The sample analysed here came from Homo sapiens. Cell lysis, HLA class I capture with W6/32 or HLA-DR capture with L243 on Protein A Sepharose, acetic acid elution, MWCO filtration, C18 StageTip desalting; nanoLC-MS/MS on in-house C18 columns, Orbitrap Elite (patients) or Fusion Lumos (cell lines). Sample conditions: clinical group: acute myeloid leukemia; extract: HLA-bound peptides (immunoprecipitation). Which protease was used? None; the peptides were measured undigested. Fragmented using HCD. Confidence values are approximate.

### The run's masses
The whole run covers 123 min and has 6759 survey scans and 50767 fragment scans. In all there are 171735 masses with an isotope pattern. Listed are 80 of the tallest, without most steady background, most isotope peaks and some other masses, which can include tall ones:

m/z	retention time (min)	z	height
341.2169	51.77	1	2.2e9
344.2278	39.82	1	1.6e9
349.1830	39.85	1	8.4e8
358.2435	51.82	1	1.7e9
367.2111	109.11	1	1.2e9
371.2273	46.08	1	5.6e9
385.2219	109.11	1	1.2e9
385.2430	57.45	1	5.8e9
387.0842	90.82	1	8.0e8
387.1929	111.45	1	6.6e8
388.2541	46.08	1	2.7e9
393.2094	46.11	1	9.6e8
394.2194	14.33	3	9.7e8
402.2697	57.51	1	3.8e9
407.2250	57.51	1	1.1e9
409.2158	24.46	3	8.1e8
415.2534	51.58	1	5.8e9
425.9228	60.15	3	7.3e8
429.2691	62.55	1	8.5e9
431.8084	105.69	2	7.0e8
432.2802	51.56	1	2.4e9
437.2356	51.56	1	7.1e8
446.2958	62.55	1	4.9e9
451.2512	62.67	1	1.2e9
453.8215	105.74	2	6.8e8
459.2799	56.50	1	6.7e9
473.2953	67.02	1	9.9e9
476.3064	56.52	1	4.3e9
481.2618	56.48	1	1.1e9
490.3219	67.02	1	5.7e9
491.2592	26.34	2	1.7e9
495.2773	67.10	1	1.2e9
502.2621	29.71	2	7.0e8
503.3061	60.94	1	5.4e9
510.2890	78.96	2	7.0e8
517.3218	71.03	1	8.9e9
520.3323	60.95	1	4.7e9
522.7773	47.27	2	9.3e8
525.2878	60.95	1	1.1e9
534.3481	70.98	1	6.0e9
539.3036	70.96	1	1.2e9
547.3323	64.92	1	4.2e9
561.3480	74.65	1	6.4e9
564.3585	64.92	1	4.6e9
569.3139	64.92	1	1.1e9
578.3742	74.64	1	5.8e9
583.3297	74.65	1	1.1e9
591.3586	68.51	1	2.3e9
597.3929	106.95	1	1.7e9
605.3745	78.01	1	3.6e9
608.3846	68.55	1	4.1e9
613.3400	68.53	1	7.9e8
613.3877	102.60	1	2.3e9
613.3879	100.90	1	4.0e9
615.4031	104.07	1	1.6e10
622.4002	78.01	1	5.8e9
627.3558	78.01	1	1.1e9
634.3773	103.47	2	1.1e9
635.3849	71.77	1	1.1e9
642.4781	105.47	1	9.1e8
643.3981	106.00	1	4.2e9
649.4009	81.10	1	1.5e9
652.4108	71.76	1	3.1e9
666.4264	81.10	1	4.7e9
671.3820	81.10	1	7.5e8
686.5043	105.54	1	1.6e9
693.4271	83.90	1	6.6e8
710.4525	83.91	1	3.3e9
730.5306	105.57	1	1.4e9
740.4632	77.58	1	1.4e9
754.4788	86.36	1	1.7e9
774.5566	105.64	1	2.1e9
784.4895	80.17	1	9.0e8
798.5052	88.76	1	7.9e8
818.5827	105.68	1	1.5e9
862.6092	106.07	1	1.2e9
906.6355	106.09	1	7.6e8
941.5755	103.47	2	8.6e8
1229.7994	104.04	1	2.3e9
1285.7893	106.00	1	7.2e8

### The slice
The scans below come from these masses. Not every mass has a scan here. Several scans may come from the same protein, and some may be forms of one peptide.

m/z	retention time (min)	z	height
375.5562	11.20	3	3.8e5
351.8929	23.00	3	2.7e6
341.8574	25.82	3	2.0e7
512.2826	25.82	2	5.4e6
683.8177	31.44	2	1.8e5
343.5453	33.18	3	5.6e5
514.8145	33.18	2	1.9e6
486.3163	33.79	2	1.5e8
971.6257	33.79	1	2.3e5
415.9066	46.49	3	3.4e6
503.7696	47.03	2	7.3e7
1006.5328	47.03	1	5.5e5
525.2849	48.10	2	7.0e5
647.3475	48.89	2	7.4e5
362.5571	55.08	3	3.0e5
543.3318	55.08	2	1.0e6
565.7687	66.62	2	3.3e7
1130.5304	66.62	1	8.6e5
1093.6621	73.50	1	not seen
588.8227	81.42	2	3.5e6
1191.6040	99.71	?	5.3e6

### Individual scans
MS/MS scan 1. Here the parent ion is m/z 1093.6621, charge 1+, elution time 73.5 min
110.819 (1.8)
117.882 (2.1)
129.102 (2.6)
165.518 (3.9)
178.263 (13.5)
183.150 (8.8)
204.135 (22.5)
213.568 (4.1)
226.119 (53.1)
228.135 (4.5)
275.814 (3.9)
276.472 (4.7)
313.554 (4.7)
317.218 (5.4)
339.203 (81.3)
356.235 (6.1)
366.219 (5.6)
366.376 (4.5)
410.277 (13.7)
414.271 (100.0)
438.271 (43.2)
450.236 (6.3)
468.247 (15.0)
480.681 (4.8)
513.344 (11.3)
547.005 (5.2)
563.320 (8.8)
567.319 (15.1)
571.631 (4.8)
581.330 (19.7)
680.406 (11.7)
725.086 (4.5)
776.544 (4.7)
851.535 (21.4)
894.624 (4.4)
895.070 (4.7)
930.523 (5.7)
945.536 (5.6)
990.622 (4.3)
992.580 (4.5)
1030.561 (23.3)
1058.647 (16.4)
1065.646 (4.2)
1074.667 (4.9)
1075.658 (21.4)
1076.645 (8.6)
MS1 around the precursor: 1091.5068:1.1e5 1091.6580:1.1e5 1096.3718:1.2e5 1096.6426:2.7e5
Labelled peaks: 129.102 y1-H2O, 204.135 y2, 317.218 y3, 339.203 int(IPQ), 414.271 y4, 438.271 int(PQLV), 468.247 b4, 513.344 y5, 563.320 b5-H2O, 581.330 b5, 680.406 b6, 851.535 y8, 930.523 b9-NH3, 1075.658 precursor-H2O, 1076.645 precursor-NH3
Peptide call: EIPQLVPIGK
Estimated confidence: secure, 99%
From: Ribosomal L1 domain-containing protein 1 (RSL1D1, O76021)

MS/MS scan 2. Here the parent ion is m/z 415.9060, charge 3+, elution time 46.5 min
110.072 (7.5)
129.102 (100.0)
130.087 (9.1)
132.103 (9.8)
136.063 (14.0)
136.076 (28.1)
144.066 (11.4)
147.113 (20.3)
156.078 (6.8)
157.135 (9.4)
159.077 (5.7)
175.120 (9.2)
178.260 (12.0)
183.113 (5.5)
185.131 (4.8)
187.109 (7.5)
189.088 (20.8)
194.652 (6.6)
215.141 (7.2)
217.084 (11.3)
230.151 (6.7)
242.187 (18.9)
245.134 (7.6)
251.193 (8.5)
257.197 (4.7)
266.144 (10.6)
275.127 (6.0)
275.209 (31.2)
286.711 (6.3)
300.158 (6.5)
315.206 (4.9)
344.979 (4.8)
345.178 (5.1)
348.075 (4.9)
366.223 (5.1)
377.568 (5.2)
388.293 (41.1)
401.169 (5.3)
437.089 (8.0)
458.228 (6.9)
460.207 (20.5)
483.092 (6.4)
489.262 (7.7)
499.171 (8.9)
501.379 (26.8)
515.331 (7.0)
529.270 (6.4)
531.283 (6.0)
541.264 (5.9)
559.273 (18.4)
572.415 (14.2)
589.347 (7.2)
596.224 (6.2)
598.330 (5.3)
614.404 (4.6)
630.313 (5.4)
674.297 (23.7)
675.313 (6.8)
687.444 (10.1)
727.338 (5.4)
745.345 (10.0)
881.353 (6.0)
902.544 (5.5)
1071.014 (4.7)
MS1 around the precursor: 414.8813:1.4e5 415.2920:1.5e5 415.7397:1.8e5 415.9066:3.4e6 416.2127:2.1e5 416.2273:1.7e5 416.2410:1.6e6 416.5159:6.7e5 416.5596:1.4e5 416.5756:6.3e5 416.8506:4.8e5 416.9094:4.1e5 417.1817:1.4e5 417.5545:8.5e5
Labelled peaks: 129.102 y1-H2O, 130.087 y1-NH3, 147.113 y1, 157.135 int(AL-CO), 185.131 int(AL), 189.088 a2, 194.652 y3 2+, 217.084 b2, 230.151 int(TK), 242.187 int(LK), 251.193 y4 2+, 257.197 y2-H2O, 275.209 y2, 286.711 y5 2+, 300.158 int(DAL), 345.178 b3, 377.568 y10 3+, 388.293 y3, 401.169 int(DVDA), 458.228 int(KDVD), 460.207 b4, 501.379 y4, 531.283 a5, 541.264 b5-H2O, 559.273 b5, 572.415 y5, 674.297 b6, 687.444 y6, 727.338 b7-H2O, 745.345 b7
Peptide call: DTKDVDALLKK
Estimated confidence: secure, 99%
From: Transcriptional adapter 3 (TADA3, O75528)

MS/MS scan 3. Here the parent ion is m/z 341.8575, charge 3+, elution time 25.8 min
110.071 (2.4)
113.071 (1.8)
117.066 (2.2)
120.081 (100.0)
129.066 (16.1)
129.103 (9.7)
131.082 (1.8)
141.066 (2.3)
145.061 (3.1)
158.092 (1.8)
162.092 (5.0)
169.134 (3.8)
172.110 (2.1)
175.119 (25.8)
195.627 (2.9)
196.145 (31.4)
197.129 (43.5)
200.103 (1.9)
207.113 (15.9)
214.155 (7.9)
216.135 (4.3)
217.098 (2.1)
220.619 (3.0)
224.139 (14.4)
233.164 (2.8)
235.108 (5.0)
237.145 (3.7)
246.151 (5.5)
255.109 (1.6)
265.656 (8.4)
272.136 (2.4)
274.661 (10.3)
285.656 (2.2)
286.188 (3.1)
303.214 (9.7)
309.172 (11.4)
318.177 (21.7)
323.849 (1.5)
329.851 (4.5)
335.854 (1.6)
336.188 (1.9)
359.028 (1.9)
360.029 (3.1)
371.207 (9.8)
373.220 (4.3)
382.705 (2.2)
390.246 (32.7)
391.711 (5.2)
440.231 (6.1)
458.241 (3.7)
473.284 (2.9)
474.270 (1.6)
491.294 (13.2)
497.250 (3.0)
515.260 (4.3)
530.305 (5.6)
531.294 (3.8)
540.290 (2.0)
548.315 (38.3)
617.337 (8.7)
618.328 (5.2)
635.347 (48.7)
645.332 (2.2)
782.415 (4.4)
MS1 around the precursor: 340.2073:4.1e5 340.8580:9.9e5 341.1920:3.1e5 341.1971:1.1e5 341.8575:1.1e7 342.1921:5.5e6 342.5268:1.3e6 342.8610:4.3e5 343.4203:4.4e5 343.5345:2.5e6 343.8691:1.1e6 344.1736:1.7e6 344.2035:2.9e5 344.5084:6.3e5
Labelled peaks: 117.066 int(SG-CO), 120.081 immonium F, 145.061 int(SG), 158.092 y1-NH3, 175.119 y1, 195.627 y3 2+, 207.113 int(FS-CO), 214.155 a2, 216.135 int(SK), 217.098 int(FS-H2O), 224.139 b2-H2O, 235.108 int(FS), 237.145 y4-H2O 2+, 246.151 y4 2+, 265.656 y5-H2O 2+, 274.661 y5 2+, 286.188 y2-NH3, 303.214 y2, 309.172 y6-H2O 2+, 318.177 y6 2+, 335.854 precursor-H2O 3+, 336.188 precursor-H2O 3+ M+1, 371.207 b3-H2O, 373.220 y3-NH3, 382.705 y7-H2O 2+, 390.246 y3, 391.711 y7 2+, 458.241 b4-H2O, 473.284 y4-H2O, 474.270 y4-NH3, 491.294 y4, 515.260 b5-H2O, 530.305 y5-H2O, 531.294 y5-NH3, 548.315 y5, 617.337 y6-H2O, 635.347 y6, 782.415 y7
Peptide call: QIFSGTSKR
Estimated confidence: secure, 99%
From: N-myc-interactor (NMI, Q13287)

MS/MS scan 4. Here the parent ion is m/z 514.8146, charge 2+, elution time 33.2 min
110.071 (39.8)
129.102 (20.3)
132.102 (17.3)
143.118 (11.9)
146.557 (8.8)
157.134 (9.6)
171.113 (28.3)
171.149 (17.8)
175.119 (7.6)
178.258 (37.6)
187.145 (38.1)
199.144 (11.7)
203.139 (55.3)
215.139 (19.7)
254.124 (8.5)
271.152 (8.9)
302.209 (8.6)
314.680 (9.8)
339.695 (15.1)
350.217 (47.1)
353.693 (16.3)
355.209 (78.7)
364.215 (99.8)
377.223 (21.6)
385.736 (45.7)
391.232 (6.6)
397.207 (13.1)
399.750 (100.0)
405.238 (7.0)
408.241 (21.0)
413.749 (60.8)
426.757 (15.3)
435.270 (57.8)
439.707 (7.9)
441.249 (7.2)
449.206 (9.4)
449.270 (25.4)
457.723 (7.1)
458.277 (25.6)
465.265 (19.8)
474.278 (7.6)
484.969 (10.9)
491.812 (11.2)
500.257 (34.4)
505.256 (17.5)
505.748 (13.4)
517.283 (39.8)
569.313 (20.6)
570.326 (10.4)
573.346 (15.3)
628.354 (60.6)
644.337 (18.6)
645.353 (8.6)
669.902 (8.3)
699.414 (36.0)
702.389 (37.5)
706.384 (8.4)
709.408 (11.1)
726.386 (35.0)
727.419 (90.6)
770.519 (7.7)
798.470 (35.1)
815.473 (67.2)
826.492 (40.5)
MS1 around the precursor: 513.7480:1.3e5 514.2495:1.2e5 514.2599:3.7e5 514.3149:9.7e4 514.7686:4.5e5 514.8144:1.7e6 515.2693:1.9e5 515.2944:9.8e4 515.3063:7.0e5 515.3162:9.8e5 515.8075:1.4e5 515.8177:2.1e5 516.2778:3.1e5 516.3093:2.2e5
Labelled peaks: 132.102 y1, 203.139 y2, 254.124 b2-NH3, 271.152 b2, 302.209 y3, 314.680 b5 2+, 355.209 b6-H2O 2+, 364.215 b6 2+, 405.238 b7-NH3 2+, 413.749 b7 2+, 449.270 b8 2+, 500.257 b4, 628.354 b5, 709.408 b6-H2O, 727.419 b6, 826.492 b7
Peptide call: NRTQKVVAI
Estimated confidence: secure, 98%
From: Serine/threonine-protein kinase 24 (STK24, Q9Y6E0)

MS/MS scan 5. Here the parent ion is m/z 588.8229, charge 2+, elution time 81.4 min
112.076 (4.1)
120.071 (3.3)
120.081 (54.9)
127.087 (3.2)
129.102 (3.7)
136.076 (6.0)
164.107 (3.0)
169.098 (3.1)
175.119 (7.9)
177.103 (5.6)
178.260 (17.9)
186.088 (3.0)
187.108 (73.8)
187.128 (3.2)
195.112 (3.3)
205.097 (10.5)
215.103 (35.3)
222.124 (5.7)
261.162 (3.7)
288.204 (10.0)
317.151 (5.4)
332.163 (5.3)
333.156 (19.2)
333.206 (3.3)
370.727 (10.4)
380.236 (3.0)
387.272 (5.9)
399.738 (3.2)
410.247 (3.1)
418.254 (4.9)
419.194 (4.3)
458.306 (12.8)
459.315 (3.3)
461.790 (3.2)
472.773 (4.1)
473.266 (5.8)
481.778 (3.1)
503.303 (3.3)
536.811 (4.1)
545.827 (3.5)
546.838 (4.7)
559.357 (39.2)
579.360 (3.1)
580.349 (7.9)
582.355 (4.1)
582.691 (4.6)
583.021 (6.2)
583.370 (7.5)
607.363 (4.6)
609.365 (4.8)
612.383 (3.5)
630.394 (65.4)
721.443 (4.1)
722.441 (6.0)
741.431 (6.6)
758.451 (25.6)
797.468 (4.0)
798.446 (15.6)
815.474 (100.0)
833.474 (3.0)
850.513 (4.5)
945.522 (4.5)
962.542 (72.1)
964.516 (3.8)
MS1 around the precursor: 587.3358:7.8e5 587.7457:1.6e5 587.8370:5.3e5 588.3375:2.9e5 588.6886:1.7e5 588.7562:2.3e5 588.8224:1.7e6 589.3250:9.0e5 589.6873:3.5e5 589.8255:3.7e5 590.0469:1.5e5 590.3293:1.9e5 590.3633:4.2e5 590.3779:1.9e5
Labelled peaks: 120.081 immonium F, 175.119 y1, 177.103 int(FG-CO), 186.088 int(GQ), 187.108 a2, 205.097 int(FG), 215.103 b2, 288.204 y2, 333.156 int(FGQ), 370.727 y7-H2O 2+, 387.272 y3, 419.194 b4, 458.306 y4, 472.773 y9-H2O 2+, 473.266 y9-NH3 2+, 481.778 y9 2+, 559.357 y5, 612.383 y6-H2O, 630.394 y6, 741.431 y7-NH3, 758.451 y7, 797.468 y8-H2O, 798.446 y8-NH3, 815.474 y8, 945.522 y9-NH3, 962.542 y9
Peptide call: DVFGQATAVLR
Estimated confidence: secure, 99%
From: DNA-binding death effector domain-containing protein 2 (DEDD2, Q8WXF8)

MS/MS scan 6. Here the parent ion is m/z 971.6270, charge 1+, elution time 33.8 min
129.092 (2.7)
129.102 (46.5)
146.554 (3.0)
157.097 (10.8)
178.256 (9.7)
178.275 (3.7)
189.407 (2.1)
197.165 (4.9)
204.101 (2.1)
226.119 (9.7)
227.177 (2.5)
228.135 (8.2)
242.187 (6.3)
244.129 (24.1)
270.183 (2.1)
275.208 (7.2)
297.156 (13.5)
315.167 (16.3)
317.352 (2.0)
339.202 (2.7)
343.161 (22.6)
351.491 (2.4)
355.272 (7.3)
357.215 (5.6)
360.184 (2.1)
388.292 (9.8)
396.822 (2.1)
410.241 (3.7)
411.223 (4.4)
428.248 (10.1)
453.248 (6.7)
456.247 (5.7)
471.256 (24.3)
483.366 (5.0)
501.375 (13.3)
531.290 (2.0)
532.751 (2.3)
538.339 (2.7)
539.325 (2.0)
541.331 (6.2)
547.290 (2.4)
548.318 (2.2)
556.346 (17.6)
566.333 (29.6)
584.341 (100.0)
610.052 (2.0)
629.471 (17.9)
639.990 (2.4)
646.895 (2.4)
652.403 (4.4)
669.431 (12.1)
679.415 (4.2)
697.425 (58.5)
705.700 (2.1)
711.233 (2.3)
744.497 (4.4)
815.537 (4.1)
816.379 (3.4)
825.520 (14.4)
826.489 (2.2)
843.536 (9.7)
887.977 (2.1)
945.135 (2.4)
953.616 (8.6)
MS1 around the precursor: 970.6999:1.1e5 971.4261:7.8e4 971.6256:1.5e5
Labelled peaks: 129.102 a2, 157.097 b2, 227.177 int(IL), 228.135 b3, 242.187 int(KI), 244.129 int(DK), 275.208 y2, 315.167 a4, 343.161 b4, 355.272 int(KIL), 357.215 int(DKI), 388.292 y3, 428.248 int(ADKI), 453.248 b5-H2O, 471.256 b5, 483.366 y4-H2O, 501.375 y4, 556.346 a6, 566.333 b6-H2O, 584.341 b6, 629.471 y5, 669.431 a7, 679.415 b7-H2O, 697.425 b7, 744.497 y6, 815.537 y7, 825.520 b8, 953.616 precursor-H2O
Peptide call: GVADKILKK
Estimated confidence: secure, 99%
From: N-myc-interactor (NMI, Q13287)

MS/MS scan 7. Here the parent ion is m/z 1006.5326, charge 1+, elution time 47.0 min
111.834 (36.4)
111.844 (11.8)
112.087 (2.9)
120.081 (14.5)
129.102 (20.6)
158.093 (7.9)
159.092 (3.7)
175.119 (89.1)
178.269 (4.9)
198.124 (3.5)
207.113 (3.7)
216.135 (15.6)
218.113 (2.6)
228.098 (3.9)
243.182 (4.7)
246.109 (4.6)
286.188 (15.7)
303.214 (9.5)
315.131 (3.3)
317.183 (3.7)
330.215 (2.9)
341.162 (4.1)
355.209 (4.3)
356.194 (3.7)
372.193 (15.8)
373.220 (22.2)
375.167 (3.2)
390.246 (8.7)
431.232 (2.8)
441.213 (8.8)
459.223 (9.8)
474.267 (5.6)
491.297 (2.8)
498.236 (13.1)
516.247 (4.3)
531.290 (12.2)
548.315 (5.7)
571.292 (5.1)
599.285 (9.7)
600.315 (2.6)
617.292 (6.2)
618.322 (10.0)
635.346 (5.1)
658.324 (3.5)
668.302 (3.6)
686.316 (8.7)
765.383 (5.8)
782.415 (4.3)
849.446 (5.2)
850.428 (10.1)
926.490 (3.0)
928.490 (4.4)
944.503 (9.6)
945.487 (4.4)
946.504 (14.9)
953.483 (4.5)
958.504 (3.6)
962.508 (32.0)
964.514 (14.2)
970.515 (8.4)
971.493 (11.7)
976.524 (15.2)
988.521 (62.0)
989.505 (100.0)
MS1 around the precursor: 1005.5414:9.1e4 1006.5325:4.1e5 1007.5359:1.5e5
Compared with scan 3, this peptide measures about 17.03 Da lighter. Recurring here: that scan's y1, y2, y3, y4, y5, y6 and y7.
Labelled peaks: 112.087 immonium R-NH3, 120.081 immonium F, 175.119 y1, 198.124 int(SK-H2O), 216.135 int(SK), 228.098 int(SGT-H2O), 246.109 int(SGT), 303.214 y2, 317.183 int(TSK), 372.193 b3, 390.246 y3, 431.232 a4, 441.213 b4-H2O, 459.223 b4, 474.267 y4-NH3, 491.297 y4, 498.236 b5-H2O, 516.247 b5, 531.290 y5-NH3, 548.315 y5, 599.285 b6-H2O, 617.292 b6, 618.322 y6-NH3, 635.346 y6, 686.316 b7-H2O, 765.383 y7-NH3, 782.415 y7, 988.521 precursor-H2O, 989.505 precursor-NH3
Peptide call: (-17.03)-QIFSGTSKR
Estimated confidence: secure, 99%
From: N-myc-interactor (NMI, Q13287)

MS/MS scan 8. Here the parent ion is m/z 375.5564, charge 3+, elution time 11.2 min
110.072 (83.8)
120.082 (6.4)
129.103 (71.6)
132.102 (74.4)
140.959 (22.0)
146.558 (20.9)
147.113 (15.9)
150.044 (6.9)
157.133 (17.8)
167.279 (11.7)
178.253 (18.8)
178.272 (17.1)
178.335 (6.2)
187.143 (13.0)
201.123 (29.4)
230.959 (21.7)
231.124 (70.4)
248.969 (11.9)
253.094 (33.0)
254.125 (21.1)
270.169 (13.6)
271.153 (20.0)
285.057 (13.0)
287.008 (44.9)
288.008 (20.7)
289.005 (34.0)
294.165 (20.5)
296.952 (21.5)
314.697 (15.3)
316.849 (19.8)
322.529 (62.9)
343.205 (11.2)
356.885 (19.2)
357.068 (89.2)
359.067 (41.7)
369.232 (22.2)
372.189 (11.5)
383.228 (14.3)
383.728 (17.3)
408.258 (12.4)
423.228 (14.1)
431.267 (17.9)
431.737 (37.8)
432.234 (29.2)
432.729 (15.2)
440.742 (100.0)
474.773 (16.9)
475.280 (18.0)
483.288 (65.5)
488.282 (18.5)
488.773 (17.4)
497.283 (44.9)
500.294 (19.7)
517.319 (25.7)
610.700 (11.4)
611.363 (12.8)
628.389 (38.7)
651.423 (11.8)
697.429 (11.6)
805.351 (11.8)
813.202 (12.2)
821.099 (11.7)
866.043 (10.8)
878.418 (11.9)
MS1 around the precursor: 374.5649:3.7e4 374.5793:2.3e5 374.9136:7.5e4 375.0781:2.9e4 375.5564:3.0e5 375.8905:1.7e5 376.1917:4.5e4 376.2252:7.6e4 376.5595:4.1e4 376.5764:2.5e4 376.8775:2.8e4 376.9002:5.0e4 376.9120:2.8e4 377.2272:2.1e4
Labelled peaks: 110.072 immonium H, 132.102 y1, 254.125 b2-NH3, 271.153 b2, 314.697 b5 2+, 383.228 b6 2+, 431.737 b7-H2O 2+, 440.742 b7 2+, 488.282 b8-H2O 2+, 488.773 b8-NH3 2+, 497.283 b8 2+, 500.294 b4, 611.363 b5-NH3, 628.389 b5
Peptide call: NRTKKHDLL
Estimated confidence: secure, 99%
From: Transcriptional adapter 3 (TADA3, O75528)

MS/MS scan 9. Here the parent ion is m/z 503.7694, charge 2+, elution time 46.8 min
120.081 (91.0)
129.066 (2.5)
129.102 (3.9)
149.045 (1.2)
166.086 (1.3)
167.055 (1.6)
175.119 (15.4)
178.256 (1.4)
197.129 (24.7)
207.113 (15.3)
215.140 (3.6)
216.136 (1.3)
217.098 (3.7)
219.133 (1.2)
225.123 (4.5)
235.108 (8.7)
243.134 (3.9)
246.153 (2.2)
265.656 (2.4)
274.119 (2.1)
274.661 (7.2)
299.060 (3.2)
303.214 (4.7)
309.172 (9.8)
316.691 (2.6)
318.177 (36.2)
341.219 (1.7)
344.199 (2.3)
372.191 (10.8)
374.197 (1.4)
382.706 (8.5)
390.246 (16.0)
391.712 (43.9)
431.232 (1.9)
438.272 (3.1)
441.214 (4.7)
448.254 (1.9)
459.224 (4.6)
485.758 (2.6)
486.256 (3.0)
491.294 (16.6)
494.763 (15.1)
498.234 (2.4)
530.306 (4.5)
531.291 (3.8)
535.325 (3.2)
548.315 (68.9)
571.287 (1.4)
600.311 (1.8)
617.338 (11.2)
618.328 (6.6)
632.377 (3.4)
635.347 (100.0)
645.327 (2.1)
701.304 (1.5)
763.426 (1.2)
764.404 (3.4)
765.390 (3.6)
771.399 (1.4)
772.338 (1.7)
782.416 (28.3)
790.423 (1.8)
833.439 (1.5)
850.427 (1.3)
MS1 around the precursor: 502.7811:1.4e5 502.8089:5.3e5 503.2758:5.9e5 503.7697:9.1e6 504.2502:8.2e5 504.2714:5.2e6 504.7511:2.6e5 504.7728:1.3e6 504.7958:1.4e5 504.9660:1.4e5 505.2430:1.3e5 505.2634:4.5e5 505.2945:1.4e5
The same neutral mass as scan 7, at another charge and at about the same time. Shared peaks include scan 7's b4, y1, y2, y3, y4, y5, y6 and y7.
Labelled peaks: 120.081 immonium F, 175.119 y1, 197.129 a2, 207.113 b2-H2O, 216.136 int(SK), 217.098 int(FS-H2O), 225.123 b2, 235.108 int(FS), 246.153 y4 2+, 265.656 y5-H2O 2+, 274.661 y5 2+, 303.214 y2, 309.172 y6-H2O 2+, 318.177 y6 2+, 344.199 a3, 372.191 b3, 382.706 y7-H2O 2+, 390.246 y3, 391.712 y7 2+, 431.232 a4, 441.214 b4-H2O, 448.254 y8 2+, 459.224 b4, 491.294 y4, 494.763 precursor-H2O 2+, 498.234 b5-H2O, 530.306 y5-H2O, 531.291 y5-NH3, 548.315 y5, 617.338 y6-H2O, 635.347 y6, 764.404 y7-H2O, 765.390 y7-NH3, 782.416 y7
Peptide call: (-17.03)-QIFSGTSKR
Estimated confidence: secure, 99%
From: N-myc-interactor (NMI, Q13287)

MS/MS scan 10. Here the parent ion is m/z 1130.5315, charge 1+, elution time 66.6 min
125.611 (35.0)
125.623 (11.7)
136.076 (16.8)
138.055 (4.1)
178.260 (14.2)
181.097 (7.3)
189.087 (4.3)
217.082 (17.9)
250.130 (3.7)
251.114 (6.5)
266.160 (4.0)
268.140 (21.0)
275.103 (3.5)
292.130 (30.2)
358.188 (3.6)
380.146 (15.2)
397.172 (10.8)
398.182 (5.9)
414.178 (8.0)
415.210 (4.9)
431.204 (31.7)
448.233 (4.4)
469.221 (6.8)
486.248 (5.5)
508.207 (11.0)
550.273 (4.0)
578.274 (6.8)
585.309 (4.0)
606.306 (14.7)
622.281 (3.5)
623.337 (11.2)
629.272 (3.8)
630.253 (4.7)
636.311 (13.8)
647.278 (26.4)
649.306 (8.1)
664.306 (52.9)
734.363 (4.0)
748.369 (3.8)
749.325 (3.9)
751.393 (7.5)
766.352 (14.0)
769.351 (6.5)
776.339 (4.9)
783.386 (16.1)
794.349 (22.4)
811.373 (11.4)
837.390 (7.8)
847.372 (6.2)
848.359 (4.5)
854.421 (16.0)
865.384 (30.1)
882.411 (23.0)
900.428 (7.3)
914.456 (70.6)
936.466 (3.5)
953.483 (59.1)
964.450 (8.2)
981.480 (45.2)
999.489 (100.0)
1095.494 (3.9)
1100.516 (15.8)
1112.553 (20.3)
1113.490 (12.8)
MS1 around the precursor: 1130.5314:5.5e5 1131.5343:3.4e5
Labelled peaks: 136.076 immonium Y, 189.087 a2, 217.082 b2, 292.130 int(YQ), 380.146 b3, 448.233 int(YQR), 508.207 b4, 606.306 y5-NH3, 623.337 y5, 636.311 a5, 647.278 b5-NH3, 664.306 b5, 734.363 y6-NH3, 751.393 y6, 794.349 b6-NH3, 811.373 b6, 854.421 a7, 865.384 b7-NH3, 882.411 b7, 914.456 y7, 953.483 a8, 964.450 b8-NH3, 981.480 b8
Peptide call: SEYQRFAVM
Estimated confidence: secure, 99%
From: Ribonucleoside-diphosphate reductase subunit M2 B (RRM2B, Q7LG56)

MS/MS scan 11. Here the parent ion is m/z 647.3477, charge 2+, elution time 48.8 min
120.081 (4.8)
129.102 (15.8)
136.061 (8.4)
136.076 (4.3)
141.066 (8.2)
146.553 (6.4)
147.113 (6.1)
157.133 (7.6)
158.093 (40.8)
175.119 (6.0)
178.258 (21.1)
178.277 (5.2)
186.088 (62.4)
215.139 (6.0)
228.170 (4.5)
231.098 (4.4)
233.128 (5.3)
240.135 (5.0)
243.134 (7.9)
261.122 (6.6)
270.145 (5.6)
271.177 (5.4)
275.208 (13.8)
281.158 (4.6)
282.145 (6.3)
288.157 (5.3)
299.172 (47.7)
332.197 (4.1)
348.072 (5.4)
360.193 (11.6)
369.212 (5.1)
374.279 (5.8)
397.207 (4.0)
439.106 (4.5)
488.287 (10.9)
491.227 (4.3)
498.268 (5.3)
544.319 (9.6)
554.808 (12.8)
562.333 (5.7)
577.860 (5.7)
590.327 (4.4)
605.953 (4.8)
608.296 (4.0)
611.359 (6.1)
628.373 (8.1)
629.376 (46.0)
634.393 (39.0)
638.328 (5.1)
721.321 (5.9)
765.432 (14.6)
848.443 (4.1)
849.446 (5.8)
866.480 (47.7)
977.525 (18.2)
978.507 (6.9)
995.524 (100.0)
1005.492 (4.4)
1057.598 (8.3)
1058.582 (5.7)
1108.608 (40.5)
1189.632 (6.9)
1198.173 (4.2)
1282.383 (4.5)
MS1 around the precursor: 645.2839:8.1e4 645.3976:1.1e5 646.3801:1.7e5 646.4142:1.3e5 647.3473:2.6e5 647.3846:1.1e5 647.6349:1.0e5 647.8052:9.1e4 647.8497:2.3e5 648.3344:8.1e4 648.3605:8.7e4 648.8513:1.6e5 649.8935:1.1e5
Labelled peaks: 129.102 y1-H2O, 136.076 immonium Y, 147.113 y1, 158.093 a2, 186.088 b2, 215.139 int(IE-CO), 228.170 int(VK), 231.098 int(ET), 233.128 int(PY-CO), 243.134 int(IE), 261.122 int(PY), 271.177 a3, 275.208 y2, 281.158 b3-H2O, 282.145 b3-NH3, 299.172 b3, 360.193 int(PYV), 374.279 y3, 488.287 int(PYVK), 498.268 y8 2+, 554.808 y9 2+, 590.327 y10 2+, 634.393 y5, 765.432 y6, 866.480 y7, 995.524 y8, 1108.608 y9
Peptide call: NAIETMPYVKK
Estimated confidence: secure, 99%
From: Ribonucleoside-diphosphate reductase subunit M2 B (RRM2B, Q7LG56)

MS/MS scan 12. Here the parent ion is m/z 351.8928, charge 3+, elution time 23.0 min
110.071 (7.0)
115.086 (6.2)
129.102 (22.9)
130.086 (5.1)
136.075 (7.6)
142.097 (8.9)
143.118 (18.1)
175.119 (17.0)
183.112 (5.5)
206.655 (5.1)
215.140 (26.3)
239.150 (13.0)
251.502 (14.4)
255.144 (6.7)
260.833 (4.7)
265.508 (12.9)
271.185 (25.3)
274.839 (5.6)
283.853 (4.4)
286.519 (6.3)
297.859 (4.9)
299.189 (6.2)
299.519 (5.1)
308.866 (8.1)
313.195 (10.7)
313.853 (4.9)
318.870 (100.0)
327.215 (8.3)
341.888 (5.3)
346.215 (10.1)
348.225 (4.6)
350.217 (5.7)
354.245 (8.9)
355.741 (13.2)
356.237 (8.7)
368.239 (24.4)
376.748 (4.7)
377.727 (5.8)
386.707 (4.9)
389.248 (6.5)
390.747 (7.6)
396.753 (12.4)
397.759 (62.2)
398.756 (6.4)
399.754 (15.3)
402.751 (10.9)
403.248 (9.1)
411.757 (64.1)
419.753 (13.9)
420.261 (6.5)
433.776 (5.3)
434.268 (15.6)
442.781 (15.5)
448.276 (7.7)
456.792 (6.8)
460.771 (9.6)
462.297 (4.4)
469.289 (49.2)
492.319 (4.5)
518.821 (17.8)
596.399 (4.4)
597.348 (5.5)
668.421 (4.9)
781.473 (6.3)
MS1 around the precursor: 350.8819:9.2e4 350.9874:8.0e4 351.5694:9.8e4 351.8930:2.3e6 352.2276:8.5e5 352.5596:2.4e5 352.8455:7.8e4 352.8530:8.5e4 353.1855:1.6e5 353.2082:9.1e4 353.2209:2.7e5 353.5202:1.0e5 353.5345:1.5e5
Labelled peaks: 215.140 y2, 239.150 b2-NH3, 318.870 y8 3+, 327.215 b3, 346.215 precursor-NH3 3+, 368.239 b6-NH3 2+, 376.748 b6 2+, 390.747 y7-H2O 2+, 399.754 y7 2+, 411.757 b7-NH3 2+, 469.289 y8-NH3 2+, 596.399 b5, 597.348 y5-NH3, 781.473 y7-NH3
Peptide call: VRALRRSPV
Estimated confidence: secure, 99%
From: rRNA methyltransferase 3, mitochondrial (MRM3, Q9HC36)

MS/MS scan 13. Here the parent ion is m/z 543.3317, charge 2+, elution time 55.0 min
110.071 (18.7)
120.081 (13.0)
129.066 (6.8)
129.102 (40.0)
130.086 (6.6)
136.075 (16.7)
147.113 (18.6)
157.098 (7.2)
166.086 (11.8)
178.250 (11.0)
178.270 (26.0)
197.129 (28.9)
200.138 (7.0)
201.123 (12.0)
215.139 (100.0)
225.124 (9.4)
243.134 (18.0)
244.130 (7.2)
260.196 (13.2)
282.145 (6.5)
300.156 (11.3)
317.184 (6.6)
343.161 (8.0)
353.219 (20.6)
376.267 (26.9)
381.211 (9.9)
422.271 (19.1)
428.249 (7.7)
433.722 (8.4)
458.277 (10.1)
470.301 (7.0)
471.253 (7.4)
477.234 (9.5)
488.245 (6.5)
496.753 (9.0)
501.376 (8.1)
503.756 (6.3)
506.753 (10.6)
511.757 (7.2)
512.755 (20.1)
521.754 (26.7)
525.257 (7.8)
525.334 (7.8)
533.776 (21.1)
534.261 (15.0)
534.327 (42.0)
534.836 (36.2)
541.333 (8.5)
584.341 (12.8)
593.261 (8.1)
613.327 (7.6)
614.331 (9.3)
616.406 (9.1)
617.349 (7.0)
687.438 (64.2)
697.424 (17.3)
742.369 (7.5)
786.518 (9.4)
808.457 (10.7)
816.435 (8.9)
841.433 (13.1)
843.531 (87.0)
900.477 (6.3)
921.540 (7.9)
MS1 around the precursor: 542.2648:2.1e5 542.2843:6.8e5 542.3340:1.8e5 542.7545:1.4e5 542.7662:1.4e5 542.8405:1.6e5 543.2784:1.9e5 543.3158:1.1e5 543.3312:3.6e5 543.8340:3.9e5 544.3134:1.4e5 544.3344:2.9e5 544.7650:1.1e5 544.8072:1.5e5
Labelled peaks: 129.102 y1-H2O, 130.086 y1-NH3, 147.113 y1, 157.098 int(GV), 215.139 a2, 225.124 b2-H2O, 243.134 b2, 244.130 int(DK), 260.196 y2, 282.145 b3-H2O, 300.156 b3, 343.161 int(GVAD), 381.211 b4-H2O, 422.271 y8 2+, 428.249 int(ADKI), 470.301 y9-NH3 2+, 501.376 y4, 534.327 precursor-H2O 2+, 616.406 y5, 687.438 y6, 786.518 y7, 808.457 b8-H2O, 843.531 y8, 921.540 b9-H2O
Peptide call: EIGVADKILK
Estimated confidence: secure, 99%
From: N-myc-interactor (NMI, Q13287)

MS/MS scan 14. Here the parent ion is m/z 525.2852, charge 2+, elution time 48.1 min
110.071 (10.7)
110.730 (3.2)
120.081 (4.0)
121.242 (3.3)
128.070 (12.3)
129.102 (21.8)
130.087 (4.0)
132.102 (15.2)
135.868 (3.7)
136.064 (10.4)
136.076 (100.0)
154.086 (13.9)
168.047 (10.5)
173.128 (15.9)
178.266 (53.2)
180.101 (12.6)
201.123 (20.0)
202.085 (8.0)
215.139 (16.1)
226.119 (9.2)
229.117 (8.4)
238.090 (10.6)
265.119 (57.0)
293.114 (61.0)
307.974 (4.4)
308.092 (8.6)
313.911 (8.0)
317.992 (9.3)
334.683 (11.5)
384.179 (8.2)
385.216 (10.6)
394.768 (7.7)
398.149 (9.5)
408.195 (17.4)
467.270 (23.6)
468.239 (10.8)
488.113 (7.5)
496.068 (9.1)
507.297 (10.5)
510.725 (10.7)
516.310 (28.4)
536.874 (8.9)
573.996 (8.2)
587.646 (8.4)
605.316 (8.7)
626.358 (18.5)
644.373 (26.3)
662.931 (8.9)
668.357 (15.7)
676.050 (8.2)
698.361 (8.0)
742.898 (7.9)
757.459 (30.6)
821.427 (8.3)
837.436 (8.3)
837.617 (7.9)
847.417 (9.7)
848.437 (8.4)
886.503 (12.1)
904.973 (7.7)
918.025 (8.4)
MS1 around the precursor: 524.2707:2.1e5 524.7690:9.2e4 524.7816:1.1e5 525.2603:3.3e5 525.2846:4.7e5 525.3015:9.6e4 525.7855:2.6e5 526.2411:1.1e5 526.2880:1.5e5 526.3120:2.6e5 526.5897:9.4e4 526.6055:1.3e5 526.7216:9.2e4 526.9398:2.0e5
Labelled peaks: 132.102 y1, 136.076 immonium Y, 265.119 a2, 293.114 b2, 385.216 int(KGQA), 516.310 y5, 644.373 y6, 757.459 y7, 847.417 b7, 886.503 y8
Peptide call: YEIQKGQAL
Estimated confidence: secure, 99%
From: N-myc-interactor (NMI, Q13287)

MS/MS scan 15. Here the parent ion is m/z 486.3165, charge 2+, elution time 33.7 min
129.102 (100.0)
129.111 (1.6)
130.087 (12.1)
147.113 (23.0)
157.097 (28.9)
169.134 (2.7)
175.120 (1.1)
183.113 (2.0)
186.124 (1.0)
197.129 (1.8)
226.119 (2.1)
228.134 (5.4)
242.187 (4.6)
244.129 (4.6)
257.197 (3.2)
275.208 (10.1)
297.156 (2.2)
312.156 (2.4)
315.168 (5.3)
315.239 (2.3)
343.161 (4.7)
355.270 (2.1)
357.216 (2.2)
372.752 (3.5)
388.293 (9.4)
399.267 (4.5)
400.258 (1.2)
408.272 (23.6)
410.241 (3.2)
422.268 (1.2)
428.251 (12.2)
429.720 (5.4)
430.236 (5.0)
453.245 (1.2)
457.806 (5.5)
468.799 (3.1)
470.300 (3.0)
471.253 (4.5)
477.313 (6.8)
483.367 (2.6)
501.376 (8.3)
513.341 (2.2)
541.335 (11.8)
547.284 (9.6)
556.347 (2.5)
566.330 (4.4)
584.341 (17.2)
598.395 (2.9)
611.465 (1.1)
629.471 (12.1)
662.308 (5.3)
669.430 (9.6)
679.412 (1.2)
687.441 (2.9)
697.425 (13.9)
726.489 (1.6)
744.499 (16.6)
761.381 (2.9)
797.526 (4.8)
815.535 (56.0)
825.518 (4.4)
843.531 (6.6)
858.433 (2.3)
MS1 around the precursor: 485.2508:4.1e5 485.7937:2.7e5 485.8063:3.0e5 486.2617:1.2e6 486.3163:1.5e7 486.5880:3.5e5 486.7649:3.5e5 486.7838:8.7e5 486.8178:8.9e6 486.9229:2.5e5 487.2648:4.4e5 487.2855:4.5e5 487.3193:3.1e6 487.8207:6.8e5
Same neutral mass as scan 6, at another charge and at about the same time. Shared peaks include scan 6's b7, b8, y2, y3, y4, y5, y6 and y7.
Labelled peaks: 129.102 a2, 130.087 y1-NH3, 147.113 y1, 157.097 b2, 228.134 b3, 242.187 int(KI), 244.129 int(DK), 257.197 y2-H2O, 275.208 y2, 315.168 a4, 315.239 y5 2+, 343.161 b4, 355.270 int(KIL), 357.216 int(DKI), 372.752 y6 2+, 388.293 y3, 399.267 y7-H2O 2+, 408.272 y7 2+, 428.251 int(ADKI), 453.245 b5-H2O, 457.806 y8 2+, 470.300 int(DKIL), 471.253 b5, 477.313 precursor-H2O 2+, 483.367 y4-H2O, 501.376 y4, 556.347 a6, 566.330 b6-H2O, 584.341 b6, 629.471 y5, 669.430 a7, 679.412 b7-H2O, 697.425 b7, 726.489 y6-H2O, 744.499 y6, 797.526 y7-H2O, 815.535 y7, 825.518 b8
Peptide call: GVADKILKK
Estimated confidence: secure, 99%
From: N-myc-interactor (NMI, Q13287)

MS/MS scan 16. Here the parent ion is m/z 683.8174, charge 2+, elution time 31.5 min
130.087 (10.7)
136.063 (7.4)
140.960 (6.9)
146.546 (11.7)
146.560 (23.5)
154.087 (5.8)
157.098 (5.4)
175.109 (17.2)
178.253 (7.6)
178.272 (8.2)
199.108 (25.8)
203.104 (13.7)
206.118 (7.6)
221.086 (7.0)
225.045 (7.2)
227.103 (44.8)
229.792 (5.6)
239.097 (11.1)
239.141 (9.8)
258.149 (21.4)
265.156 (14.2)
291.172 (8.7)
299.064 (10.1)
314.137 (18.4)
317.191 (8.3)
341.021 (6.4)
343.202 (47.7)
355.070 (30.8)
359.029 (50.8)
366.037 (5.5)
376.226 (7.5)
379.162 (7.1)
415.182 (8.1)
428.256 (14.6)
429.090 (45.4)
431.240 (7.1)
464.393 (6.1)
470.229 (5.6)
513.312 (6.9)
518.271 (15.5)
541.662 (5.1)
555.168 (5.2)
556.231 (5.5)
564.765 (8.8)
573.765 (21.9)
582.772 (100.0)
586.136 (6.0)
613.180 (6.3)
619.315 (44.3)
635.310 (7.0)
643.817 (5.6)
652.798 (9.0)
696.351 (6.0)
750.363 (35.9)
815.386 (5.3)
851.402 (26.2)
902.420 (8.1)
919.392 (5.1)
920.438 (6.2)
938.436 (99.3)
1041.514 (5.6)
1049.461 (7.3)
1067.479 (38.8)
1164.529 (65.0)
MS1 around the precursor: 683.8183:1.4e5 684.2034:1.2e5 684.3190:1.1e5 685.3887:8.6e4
Labelled peaks: 175.109 a2, 199.108 int(TP), 203.104 b2, 227.103 int(PE), 314.137 int(PES), 415.182 int(TPES), 431.240 y4, 518.271 y5, 573.765 y11-H2O 2+, 582.772 y11 2+, 619.315 y6, 750.363 y7, 851.402 y8, 920.438 y9-H2O, 938.436 y9, 1049.461 y10-H2O, 1067.479 y10, 1164.529 y11
Peptide call: TTPESTMTSGQAR
Estimated confidence: secure, 99%
From: Transmembrane protein 248 (TMEM248, Q9NWD8)

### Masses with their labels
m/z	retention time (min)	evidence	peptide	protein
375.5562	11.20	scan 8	NRTKKHDLL	TADA3
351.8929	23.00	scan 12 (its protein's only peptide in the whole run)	VRALRRSPV	MRM3 (rests on one peptide)
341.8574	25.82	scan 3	QIFSGTSKR	NMI
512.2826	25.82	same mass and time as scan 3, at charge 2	QIFSGTSKR	NMI
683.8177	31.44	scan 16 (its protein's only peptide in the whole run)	TTPESTMTSGQAR	TMEM248 (rests on one peptide)
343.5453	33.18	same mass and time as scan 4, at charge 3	NRTQKVVAI	STK24
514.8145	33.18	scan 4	NRTQKVVAI	STK24
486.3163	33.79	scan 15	GVADKILKK	NMI
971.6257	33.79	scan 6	GVADKILKK	NMI
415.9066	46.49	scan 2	DTKDVDALLKK	TADA3
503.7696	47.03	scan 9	(-17.03)-QIFSGTSKR	NMI
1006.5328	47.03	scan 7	(-17.03)-QIFSGTSKR	NMI
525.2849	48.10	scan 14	YEIQKGQAL	NMI
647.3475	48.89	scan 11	NAIETMPYVKK	RRM2B
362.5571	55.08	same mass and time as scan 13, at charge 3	EIGVADKILK	NMI
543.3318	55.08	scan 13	EIGVADKILK	NMI
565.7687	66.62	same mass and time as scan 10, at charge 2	SEYQRFAVM	RRM2B
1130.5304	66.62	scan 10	SEYQRFAVM	RRM2B
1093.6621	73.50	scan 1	EIPQLVPIGK	RSL1D1
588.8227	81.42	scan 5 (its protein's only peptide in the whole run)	DVFGQATAVLR	DEDD2 (rests on one peptide)
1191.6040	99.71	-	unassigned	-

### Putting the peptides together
- Scans 2 and 8: 2 peptides of Transcriptional adapter 3 (TADA3, O75528). These scans cover residues 233-243 and 360-368 of its 432 residues.
- Scans 3, 6, 7, 9, 13, 14 and 15: 4 peptides of N-myc-interactor (NMI, Q13287). These scans cover residues 98-106, 209-219 and 247-255 of its 307 residues.
- Scans 10 and 11: 2 peptides of Ribonucleoside-diphosphate reductase subunit M2 B (RRM2B, Q7LG56). These scans cover residues 157-167 and 329-337 of its 351 residues.